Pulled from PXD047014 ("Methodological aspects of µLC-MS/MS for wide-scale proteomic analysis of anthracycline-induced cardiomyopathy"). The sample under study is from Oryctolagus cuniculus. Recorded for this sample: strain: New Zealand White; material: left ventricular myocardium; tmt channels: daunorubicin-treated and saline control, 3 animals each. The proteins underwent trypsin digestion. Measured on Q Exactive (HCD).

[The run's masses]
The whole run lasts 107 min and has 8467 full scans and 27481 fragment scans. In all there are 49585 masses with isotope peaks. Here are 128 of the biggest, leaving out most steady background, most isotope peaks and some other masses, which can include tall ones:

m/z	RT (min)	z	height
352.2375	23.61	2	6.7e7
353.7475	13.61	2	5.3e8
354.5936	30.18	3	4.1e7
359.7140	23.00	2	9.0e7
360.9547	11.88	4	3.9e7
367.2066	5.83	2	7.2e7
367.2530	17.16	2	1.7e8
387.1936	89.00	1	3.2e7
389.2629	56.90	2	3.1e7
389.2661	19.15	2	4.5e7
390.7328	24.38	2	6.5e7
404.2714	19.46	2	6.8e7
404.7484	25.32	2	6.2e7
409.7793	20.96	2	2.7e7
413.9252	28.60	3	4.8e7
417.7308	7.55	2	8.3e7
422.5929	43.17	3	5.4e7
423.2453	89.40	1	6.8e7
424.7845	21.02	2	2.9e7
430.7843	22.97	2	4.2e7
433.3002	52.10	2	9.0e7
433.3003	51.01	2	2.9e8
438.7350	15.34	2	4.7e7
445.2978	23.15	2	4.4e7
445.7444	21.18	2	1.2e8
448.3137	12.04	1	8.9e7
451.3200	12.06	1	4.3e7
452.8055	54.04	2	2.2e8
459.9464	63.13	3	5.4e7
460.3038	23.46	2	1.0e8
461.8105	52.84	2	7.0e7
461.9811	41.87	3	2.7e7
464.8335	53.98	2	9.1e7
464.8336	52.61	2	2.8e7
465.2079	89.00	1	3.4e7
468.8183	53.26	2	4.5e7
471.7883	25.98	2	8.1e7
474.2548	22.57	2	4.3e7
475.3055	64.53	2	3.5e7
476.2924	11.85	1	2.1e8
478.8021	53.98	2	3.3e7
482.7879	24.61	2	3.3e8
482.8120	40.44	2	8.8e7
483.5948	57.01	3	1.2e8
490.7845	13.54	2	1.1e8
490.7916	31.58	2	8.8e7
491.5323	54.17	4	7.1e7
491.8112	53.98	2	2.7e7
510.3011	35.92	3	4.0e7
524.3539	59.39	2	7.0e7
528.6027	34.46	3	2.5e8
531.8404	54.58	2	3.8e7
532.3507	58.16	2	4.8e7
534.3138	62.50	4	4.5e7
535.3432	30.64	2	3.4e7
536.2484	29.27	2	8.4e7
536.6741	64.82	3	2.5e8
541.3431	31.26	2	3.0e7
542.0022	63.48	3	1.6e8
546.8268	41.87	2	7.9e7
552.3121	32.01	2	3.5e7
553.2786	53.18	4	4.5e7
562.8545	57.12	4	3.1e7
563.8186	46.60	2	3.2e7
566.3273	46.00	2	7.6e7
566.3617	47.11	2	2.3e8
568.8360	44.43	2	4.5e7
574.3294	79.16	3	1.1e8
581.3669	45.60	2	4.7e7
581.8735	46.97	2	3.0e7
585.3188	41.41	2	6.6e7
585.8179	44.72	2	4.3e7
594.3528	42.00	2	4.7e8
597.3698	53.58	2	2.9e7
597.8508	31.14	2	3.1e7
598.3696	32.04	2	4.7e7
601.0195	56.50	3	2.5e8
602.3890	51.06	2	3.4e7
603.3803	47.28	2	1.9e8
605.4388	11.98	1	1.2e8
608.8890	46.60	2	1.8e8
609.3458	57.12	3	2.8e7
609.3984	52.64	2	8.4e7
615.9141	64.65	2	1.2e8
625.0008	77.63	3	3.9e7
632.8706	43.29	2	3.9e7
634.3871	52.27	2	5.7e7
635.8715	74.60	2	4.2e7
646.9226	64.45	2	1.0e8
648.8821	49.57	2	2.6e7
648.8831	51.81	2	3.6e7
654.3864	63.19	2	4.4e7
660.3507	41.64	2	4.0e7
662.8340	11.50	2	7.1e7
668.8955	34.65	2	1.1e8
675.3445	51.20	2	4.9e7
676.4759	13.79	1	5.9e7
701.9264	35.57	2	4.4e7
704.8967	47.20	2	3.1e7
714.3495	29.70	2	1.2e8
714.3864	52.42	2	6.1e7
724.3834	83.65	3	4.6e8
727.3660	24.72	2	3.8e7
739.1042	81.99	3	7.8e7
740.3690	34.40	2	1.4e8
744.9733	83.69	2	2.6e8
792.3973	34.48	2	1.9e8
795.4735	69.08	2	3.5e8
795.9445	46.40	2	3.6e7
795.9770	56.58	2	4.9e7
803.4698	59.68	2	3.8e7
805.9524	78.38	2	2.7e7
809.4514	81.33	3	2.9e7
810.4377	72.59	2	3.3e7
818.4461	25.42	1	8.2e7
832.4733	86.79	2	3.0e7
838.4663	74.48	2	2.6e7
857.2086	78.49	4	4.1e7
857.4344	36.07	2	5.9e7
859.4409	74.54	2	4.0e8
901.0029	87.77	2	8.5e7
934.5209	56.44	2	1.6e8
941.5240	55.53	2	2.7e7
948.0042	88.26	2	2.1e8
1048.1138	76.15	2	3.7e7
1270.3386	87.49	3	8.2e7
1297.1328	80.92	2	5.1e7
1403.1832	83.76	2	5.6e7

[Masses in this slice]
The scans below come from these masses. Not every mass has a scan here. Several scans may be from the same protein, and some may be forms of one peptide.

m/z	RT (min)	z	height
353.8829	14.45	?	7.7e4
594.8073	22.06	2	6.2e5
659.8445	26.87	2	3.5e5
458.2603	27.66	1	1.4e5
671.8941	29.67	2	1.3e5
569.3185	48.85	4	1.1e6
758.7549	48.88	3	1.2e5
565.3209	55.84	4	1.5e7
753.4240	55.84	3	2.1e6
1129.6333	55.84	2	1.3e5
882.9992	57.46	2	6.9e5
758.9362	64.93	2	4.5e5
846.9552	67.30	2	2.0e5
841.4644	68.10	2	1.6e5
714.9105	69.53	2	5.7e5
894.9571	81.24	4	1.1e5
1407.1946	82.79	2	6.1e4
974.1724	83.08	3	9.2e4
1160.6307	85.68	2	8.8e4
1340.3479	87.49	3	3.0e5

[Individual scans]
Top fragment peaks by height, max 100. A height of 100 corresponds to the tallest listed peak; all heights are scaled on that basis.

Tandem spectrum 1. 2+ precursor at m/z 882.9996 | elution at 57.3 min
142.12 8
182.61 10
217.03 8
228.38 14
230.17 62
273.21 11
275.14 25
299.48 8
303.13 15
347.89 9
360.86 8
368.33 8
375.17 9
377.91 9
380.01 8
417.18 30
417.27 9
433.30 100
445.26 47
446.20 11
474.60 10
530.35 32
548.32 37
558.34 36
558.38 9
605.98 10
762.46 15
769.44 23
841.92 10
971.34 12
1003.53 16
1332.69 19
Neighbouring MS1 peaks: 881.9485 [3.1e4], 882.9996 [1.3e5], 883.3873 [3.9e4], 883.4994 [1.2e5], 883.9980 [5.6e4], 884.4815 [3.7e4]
Rank 1: (+229.16)-AGSLPNYATIN(+0.98)GK(+229.16) (almost certain)
Protein: Tensin 1 (TNS1, A0A5F9CKB4)
Matched peaks: 433.30 (y2), 548.32 (y3), 762.46 (y5), 445.26 (b3), 558.34 (b4), 769.44 (b6), 1003.53 (b8), 1332.69 (b11), 273.21 (a1), 417.27 (a3), 530.35 (a4), 375.17 (int PNY), 446.20 (int PNYA), 230.17 (intact tag)

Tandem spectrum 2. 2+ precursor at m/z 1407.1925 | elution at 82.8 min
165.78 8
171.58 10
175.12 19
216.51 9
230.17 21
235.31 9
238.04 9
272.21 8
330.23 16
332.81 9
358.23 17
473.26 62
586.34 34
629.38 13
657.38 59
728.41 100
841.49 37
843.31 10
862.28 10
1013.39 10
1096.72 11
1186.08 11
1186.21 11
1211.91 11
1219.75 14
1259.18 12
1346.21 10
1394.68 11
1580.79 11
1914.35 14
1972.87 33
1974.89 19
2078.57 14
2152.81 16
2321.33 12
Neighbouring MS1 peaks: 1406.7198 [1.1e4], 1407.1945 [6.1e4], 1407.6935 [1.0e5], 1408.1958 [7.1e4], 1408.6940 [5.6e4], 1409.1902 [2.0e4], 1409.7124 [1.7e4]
Rank 1: (+229.16)-QDLAAIPDFQSGAMENWGLTTYR (highly likely)
Protein: Endoplasmic reticulum aminopeptidase 1 (ERAP1, G1STW2)
Matched peaks: 175.12 (y1), 1972.87 (y17), 358.23 (b1), 473.26 (b2), 586.34 (b3), 657.38 (b4), 728.41 (b5), 841.49 (b6), 330.23 (a1), 629.38 (a4), 230.17 (intact tag)

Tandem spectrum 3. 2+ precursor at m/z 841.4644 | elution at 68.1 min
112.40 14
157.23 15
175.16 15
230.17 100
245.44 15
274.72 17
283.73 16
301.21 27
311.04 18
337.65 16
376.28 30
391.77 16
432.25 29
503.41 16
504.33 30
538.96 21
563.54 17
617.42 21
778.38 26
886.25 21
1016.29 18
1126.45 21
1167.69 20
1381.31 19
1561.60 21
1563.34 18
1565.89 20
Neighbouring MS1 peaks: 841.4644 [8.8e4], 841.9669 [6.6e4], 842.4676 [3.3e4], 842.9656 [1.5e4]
Rank 1: (+229.16)-AMMNTWTLQK(+229.16) (highly likely)
Protein: Endoplasmic reticulum aminopeptidase 1 (ERAP1, G1STW2)
Matched peaks: 376.28 (y1), 504.33 (y2), 617.42 (y3), 301.21 (b1), 432.25 (b2), 778.38 (b5), 230.17 (intact tag)

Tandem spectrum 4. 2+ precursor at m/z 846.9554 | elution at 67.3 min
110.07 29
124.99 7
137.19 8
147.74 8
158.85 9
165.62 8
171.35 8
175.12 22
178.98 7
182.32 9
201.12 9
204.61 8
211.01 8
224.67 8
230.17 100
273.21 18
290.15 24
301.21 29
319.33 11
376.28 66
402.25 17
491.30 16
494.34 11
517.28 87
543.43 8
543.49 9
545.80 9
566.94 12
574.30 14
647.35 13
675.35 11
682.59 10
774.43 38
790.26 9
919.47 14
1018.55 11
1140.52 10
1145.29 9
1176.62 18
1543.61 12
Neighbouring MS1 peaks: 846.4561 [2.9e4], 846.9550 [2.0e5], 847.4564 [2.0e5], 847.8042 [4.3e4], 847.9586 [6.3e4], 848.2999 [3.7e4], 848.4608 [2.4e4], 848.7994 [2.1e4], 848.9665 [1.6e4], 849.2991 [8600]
Rank 1: (+229.16)-ATN(+0.98)GTPFPWDK(+229.16) (almost certain)
Protein: Endoplasmic reticulum aminopeptidase 1 (ERAP1, G1STW2)
Matched peaks: 376.28 (y1), 491.30 (y2), 774.43 (y4), 1018.55 (y6), 1176.62 (y8), 301.21 (b1), 402.25 (b2), 517.28 (b3), 574.30 (b4), 675.35 (b5), 919.47 (b7), 273.21 (a1), 647.35 (a5), 230.17 (intact tag)

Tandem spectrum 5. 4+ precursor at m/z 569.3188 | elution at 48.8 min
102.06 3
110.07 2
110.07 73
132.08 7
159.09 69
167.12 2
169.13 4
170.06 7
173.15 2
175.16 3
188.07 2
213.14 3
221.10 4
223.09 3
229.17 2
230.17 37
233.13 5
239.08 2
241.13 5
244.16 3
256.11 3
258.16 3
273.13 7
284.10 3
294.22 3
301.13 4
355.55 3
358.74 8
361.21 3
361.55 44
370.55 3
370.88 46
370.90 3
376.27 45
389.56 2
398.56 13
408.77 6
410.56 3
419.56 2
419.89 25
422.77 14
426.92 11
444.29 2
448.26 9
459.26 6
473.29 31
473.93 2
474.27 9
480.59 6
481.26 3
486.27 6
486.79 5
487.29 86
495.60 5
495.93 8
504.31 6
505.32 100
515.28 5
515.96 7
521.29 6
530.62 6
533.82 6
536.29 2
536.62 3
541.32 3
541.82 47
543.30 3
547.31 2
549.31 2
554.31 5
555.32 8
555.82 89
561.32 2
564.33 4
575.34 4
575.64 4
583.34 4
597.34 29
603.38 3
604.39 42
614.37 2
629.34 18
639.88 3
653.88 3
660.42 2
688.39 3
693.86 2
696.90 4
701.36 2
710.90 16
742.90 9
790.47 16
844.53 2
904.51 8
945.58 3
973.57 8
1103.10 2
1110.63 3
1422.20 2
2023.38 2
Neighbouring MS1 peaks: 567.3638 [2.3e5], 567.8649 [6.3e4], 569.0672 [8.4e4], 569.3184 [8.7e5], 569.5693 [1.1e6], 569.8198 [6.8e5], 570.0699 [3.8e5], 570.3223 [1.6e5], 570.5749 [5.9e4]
Rank 1: (+229.16)-K(+229.16)EQEHM(+15.99)INWVEK(+229.16) (almost certain)
Protein: ATP synthase subunit b (ATP5PB, G1STU7)
Matched peaks: 376.27 (y1), 505.32 (y2), 604.39 (y3), 790.47 (y4), 904.51 (y5), 294.22 (b1^2), 358.74 (b2^2), 844.53 (b3), 422.77 (b3^2), 973.57 (b4), 487.29 (b4^2), 1110.63 (b5), 555.82 (b5^2), 370.88 (b5^3), 629.34 (b6^2), 419.89 (b6^3), 742.90 (b8^2), 495.60 (b8^3), 244.16 (y2-18^2), 945.58 (a4), 273.13 (int NW-28), 301.13 (int NW), 102.06 (Imm-E), 110.07 (Imm-H), 159.09 (Imm-W), 230.17 (intact tag), 495.93 (b8^3 iso1)

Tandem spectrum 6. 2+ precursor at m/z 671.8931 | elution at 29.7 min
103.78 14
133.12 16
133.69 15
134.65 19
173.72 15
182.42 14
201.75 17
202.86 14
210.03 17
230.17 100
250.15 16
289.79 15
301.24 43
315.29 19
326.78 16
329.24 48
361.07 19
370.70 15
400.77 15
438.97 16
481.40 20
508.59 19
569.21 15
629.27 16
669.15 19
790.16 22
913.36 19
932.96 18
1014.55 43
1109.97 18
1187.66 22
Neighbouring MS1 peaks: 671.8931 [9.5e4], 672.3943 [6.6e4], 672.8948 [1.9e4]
Rank 1: no reliable match

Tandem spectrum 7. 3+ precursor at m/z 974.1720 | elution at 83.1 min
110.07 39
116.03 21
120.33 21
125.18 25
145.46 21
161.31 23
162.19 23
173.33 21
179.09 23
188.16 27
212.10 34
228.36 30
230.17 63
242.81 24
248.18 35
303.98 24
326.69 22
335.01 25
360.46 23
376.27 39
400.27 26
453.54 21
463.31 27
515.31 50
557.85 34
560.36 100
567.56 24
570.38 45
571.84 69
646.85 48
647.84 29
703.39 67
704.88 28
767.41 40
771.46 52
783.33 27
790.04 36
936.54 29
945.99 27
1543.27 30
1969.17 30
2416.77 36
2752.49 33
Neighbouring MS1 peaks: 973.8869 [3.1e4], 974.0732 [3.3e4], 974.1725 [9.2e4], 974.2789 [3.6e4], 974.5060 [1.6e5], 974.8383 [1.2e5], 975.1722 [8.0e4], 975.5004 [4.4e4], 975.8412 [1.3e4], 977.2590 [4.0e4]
Rank 1: (+229.16)-RPVAVYNLC(+45.99)LELEDGDSPNPSK(+229.16) (highly likely)
Protein: Rho GTPase activating protein 10 (ARHGAP10, G1SJ27)
Matched peaks: 376.27 (y1), 463.31 (y2), 560.36 (y3), 771.46 (y5), 515.31 (b7^2), 571.84 (b8^2), 767.41 (b11^2), 945.99 (b14^2), 230.17 (intact tag)

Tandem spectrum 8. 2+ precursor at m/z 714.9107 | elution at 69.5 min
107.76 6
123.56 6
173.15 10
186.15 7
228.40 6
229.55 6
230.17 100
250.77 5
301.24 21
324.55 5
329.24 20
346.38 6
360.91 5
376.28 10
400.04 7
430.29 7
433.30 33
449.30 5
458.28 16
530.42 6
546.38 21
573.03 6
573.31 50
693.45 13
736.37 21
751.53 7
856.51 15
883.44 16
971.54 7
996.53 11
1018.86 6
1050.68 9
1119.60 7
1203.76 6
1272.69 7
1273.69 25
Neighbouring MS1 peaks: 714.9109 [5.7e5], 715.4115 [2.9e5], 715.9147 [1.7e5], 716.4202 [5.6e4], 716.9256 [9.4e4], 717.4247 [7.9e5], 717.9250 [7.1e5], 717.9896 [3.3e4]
Rank 1: (+229.16)-VEDYFLGK(+229.16) (almost certain)
Protein: Endoplasmic reticulum aminopeptidase 1 (ERAP1, G1STW2)
Matched peaks: 376.28 (y1), 433.30 (y2), 546.38 (y3), 693.45 (y4), 856.51 (y5), 971.54 (y6), 329.24 (b1), 458.28 (b2), 573.31 (b3), 736.37 (b4), 883.44 (b5), 996.53 (b6), 301.24 (a1), 430.29 (a2), 230.17 (intact tag)

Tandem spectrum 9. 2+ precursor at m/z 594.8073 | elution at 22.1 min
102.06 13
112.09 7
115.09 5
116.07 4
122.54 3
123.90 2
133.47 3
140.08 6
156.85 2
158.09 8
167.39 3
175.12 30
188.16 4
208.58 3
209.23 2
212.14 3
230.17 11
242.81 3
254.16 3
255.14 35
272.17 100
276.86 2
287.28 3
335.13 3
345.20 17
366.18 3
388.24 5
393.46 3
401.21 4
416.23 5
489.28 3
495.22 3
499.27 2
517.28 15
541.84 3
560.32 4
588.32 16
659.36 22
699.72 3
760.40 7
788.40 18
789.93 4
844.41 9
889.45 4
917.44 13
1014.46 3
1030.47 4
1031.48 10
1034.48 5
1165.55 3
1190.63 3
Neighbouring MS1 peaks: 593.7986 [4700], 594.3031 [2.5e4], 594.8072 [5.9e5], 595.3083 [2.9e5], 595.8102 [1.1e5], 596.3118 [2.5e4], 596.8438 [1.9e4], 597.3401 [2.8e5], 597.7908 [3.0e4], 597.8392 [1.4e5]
Rank 1: (+229.16)-DATAAEEPR (almost certain)
Protein: Malonyl-CoA-acyl carrier protein transacylase, mitochondrial (MCAT, G1TVH0)
Matched peaks: 175.12 (y1), 272.17 (y2), 401.21 (y3), 844.41 (y8), 345.20 (b1), 416.23 (b2), 517.28 (b3), 588.32 (b4), 659.36 (b5), 788.40 (b6), 917.44 (b7), 158.09 (y1-17), 254.16 (y2-18), 255.14 (y2-17), 499.27 (b3-18), 388.24 (a2), 489.28 (a3), 560.32 (a4), 760.40 (a6), 889.45 (a7), 102.06 (Imm-E), 112.09 (Imm-R-17), 230.17 (intact tag)

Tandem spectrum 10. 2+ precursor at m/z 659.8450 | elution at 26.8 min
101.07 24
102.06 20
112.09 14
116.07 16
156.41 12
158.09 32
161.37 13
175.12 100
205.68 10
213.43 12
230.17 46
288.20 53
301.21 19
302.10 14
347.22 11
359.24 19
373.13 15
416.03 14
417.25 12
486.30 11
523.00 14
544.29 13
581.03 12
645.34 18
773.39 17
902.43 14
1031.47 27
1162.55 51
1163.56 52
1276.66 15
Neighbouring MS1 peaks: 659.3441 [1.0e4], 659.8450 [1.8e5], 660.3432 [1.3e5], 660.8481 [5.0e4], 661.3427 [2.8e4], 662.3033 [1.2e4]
Rank 1: (+229.16)-AENTQEELR (almost certain)
Protein: NudE neurodevelopment protein 1 (NDE1, A0A5F9C758)
Matched peaks: 175.12 (y1), 288.20 (y2), 417.25 (y3), 301.21 (b1), 544.29 (b3), 645.34 (b4), 773.39 (b5), 1031.47 (b7), 158.09 (y1-17), 101.07 (Imm-Q), 102.06 (Imm-E), 112.09 (Imm-R-17), 230.17 (intact tag)

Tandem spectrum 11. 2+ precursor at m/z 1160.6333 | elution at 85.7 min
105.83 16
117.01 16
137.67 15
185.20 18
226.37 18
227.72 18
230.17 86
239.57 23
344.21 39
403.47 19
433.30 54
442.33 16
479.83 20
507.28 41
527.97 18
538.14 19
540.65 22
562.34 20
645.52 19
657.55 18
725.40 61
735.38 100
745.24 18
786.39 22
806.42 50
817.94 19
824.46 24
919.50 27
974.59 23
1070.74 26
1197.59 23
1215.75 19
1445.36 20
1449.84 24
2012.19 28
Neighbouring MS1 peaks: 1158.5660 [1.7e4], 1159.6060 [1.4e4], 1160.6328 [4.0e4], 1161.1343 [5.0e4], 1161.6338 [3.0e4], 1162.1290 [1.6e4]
Rank 1: (+229.16)-NYLDAIYDVTVVYEGK(+229.16) (almost certain)
Protein: Acyltransferase C-terminal domain-containing protein (G1SX71)
Matched peaks: 433.30 (y2), 562.34 (y3), 725.40 (y4), 824.46 (y5), 344.21 (b1), 507.28 (b2), 735.38 (b4), 806.42 (b5), 919.50 (b6), 1197.59 (b8), 230.17 (intact tag)

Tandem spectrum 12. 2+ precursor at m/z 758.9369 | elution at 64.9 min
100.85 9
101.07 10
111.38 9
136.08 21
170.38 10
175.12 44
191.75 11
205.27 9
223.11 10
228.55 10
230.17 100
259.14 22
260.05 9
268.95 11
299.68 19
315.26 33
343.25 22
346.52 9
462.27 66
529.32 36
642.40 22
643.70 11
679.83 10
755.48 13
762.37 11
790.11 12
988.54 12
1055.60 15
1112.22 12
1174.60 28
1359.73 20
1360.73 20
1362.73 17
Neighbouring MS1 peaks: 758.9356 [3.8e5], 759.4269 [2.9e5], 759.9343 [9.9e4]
Rank 1: (+229.16)-IGELLGQDSVTR (about even)
Protein: ADP-ribosylhydrolase ARH3 (ADPRS, G1T0H0), if the peptide is right
Matched peaks: 175.12 (y1), 462.27 (y4), 762.37 (y7), 988.54 (y9), 1174.60 (y11), 343.25 (b1), 529.32 (b3), 642.40 (b4), 755.48 (b5), 1055.60 (b8), 259.14 (y2-17), 315.26 (a1), 101.07 (Imm-Q), 230.17 (intact tag)

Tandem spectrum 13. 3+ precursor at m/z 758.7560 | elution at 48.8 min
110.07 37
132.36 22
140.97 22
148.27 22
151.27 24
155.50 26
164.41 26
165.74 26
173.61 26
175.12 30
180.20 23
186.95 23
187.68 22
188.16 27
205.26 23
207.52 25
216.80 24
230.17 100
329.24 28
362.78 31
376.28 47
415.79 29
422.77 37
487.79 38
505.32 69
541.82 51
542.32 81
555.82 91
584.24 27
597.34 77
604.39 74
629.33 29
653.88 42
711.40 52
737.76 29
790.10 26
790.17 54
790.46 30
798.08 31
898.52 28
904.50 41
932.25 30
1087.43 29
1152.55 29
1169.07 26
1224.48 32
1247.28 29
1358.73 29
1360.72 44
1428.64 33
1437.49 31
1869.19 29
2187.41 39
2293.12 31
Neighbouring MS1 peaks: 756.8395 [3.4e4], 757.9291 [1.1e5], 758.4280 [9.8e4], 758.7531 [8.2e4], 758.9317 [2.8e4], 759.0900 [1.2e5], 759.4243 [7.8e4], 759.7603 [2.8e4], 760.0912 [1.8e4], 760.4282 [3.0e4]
Same neutral mass as scan 5, in a different charge state and at about the same time. Recurring here: that scan's b3^2, b5^2, b6^2, y1, y2, y3, y4 and y5.
Rank 1: (+229.16)-K(+229.16)EQEHM(+15.99)INWVEK(+229.16) (almost certain)
Protein: ATP synthase subunit b (ATP5PB, G1STU7)
Matched peaks: 376.28 (y1), 505.32 (y2), 604.39 (y3), 790.46 (y4), 904.50 (y5), 422.77 (b3^2), 555.82 (b5^2), 629.33 (b6^2), 110.07 (Imm-H), 230.17 (intact tag)

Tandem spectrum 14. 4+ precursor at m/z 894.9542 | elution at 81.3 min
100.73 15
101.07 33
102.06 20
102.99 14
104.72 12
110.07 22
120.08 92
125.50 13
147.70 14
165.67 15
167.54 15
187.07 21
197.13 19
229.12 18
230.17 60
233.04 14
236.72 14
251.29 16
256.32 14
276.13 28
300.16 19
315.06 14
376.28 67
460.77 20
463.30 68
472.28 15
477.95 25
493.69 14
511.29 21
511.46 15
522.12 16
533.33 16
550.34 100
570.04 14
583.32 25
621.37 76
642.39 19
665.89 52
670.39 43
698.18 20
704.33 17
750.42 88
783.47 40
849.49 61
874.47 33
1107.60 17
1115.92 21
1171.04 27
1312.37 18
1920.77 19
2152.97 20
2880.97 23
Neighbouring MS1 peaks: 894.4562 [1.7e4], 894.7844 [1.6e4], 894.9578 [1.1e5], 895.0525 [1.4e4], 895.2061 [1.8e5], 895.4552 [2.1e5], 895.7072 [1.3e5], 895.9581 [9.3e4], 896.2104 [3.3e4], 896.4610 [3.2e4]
Rank 1: (+229.16)-GFVHIHTPVITSNDC(+45.99)EGAGELFQVEASSK(+229.16) (almost certain)
Protein: Asparaginyl-tRNA synthetase (NARS2, G1TDS3)
Matched peaks: 376.28 (y1), 463.30 (y2), 550.34 (y3), 621.37 (y4), 750.42 (y5), 849.49 (y6), 533.33 (b3), 670.39 (b4), 783.47 (b5), 460.77 (b6^2), 511.29 (b7^2), 665.89 (b10^2), 477.95 (b11^3), 874.47 (b14^2), 583.32 (b14^3), 642.39 (a4), 187.07 (int EG), 197.13 (int PV), 229.12 (int VE), 276.13 (int FQ), 300.16 (int GEL), 101.07 (Imm-Q), 102.06 (Imm-E), 110.07 (Imm-H), 120.08 (Imm-F), 230.17 (intact tag)

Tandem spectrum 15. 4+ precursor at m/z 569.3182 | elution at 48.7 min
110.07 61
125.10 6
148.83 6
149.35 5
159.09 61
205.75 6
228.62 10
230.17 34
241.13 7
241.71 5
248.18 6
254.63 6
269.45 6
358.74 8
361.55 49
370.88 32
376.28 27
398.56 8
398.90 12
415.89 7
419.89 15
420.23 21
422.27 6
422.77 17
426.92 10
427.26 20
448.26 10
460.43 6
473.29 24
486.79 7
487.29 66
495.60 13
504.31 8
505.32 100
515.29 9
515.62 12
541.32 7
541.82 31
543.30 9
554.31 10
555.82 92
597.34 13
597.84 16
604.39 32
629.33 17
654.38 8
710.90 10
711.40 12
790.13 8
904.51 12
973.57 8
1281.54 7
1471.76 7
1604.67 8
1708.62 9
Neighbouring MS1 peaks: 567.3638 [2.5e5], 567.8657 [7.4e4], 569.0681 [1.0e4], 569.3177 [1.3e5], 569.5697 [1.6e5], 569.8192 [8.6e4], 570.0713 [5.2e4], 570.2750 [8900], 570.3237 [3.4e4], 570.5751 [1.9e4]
The same precursor as scan 5 and at about the same time. Recurring here: that scan's b5^3, b6^2, b6^3, b8^3, y1, y2, y3 and y5.
Rank 1: (+229.16)-K(+229.16)EQEHM(+15.99)INWVEK(+229.16) (almost certain)
Protein: ATP synthase subunit b (ATP5PB, G1STU7)
Matched peaks: 376.28 (y1), 505.32 (y2), 604.39 (y3), 904.51 (y5), 358.74 (b2^2), 422.77 (b3^2), 973.57 (b4), 487.29 (b4^2), 555.82 (b5^2), 370.88 (b5^3), 629.33 (b6^2), 419.89 (b6^3), 495.60 (b8^3), 110.07 (Imm-H), 159.09 (Imm-W), 230.17 (intact tag), 420.23 (b6^3 iso1)

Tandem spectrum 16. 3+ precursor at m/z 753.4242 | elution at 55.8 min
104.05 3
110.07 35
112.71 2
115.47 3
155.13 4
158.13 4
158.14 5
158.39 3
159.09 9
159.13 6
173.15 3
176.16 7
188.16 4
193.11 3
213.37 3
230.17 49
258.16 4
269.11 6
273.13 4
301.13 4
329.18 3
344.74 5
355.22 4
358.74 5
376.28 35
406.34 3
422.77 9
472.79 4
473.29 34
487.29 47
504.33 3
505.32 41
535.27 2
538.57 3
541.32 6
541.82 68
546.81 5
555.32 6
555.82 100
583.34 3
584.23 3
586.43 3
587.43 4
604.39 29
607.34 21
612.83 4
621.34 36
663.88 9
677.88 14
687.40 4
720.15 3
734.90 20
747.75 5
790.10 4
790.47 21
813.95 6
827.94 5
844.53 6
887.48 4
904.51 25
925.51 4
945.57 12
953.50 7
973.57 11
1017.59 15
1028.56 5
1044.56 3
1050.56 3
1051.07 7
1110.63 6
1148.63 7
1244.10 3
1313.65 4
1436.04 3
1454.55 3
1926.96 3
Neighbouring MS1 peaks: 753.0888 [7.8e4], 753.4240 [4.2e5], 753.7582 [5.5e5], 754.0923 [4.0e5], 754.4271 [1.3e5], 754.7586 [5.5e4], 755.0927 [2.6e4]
Compared with scan 15, the neutral mass is about 15.99 Da lighter. Recurring here: scan 15's b3^2, b4, b4^2, b5^2, y1, y2, y3 and y5. Shifted by that mass, divided by the ion's charge: scan 15's b6^2 to 621.34.
Rank 1: (+229.16)-K(+229.16)EQEHMINWVEK(+229.16) (almost certain)
Protein: ATP synthase subunit b (ATP5PB, G1STU7)
Matched peaks: 376.28 (y1), 505.32 (y2), 604.39 (y3), 790.47 (y4), 904.51 (y5), 1017.59 (y6), 1148.63 (y7), 587.43 (b1), 358.74 (b2^2), 844.53 (b3), 422.77 (b3^2), 973.57 (b4), 487.29 (b4^2), 1110.63 (b5), 555.82 (b5^2), 621.34 (b6^2), 677.88 (b7^2), 734.90 (b8^2), 827.94 (b9^2), 887.48 (y5-17), 546.81 (b5-18^2), 612.83 (b6-17^2), 945.57 (a4), 747.75 (p-17^3), 269.11 (int HM), 273.13 (int NW-28), 301.13 (int NW), 104.05 (Imm-M), 110.07 (Imm-H), 159.09 (Imm-W), 230.17 (intact tag)

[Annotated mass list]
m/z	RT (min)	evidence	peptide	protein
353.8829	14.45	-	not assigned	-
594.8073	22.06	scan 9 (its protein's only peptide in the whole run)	(+229.16)-DATAAEEPR	MCAT (rests on one peptide)
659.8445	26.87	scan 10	(+229.16)-AENTQEELR	NDE1
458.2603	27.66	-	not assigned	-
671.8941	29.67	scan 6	not assigned	-
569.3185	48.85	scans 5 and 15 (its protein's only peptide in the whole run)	(+229.16)-K(+229.16)EQEHM(+15.99)INWVEK(+229.16)	ATP5PB (rests on one peptide)
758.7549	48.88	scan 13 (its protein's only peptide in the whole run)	(+229.16)-K(+229.16)EQEHM(+15.99)INWVEK(+229.16)	ATP5PB (rests on one peptide)
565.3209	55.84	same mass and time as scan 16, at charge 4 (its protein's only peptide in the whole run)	(+229.16)-K(+229.16)EQEHMINWVEK(+229.16)	ATP5PB (rests on one peptide)
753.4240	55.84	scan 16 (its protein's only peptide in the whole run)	(+229.16)-K(+229.16)EQEHMINWVEK(+229.16)	ATP5PB (rests on one peptide)
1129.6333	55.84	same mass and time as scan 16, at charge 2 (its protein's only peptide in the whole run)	(+229.16)-K(+229.16)EQEHMINWVEK(+229.16)	ATP5PB (rests on one peptide)
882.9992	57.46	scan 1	(+229.16)-AGSLPNYATIN(+0.98)GK(+229.16)	TNS1
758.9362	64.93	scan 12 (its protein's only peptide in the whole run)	(+229.16)-IGELLGQDSVTR (uncertain)	ADPRS, if the peptide is right (rests on one peptide)
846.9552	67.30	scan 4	(+229.16)-ATN(+0.98)GTPFPWDK(+229.16)	ERAP1
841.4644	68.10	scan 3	(+229.16)-AMMNTWTLQK(+229.16)	ERAP1
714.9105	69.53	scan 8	(+229.16)-VEDYFLGK(+229.16)	ERAP1
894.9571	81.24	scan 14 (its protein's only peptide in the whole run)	(+229.16)-GFVHIHTPVITSNDC(+45.99)EGAGELFQVEASSK(+229.16)	NARS2 (rests on one peptide)
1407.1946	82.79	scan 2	(+229.16)-QDLAAIPDFQSGAMENWGLTTYR	ERAP1
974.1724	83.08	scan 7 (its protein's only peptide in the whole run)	(+229.16)-RPVAVYNLC(+45.99)LELEDGDSPNPSK(+229.16)	ARHGAP10 (rests on one peptide)
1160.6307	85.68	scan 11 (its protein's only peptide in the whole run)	(+229.16)-NYLDAIYDVTVVYEGK(+229.16)	Acyltransferase C-terminal domain-containing protein (G1SX71) (rests on one peptide)
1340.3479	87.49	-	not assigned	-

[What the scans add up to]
- Scans 2, 3, 4 and 8: 4 peptides of Endoplasmic reticulum aminopeptidase 1 (ERAP1, G1STW2). These scans cover residues 134-144, 399-421, 489-496 and 612-621 of its 1034 residues.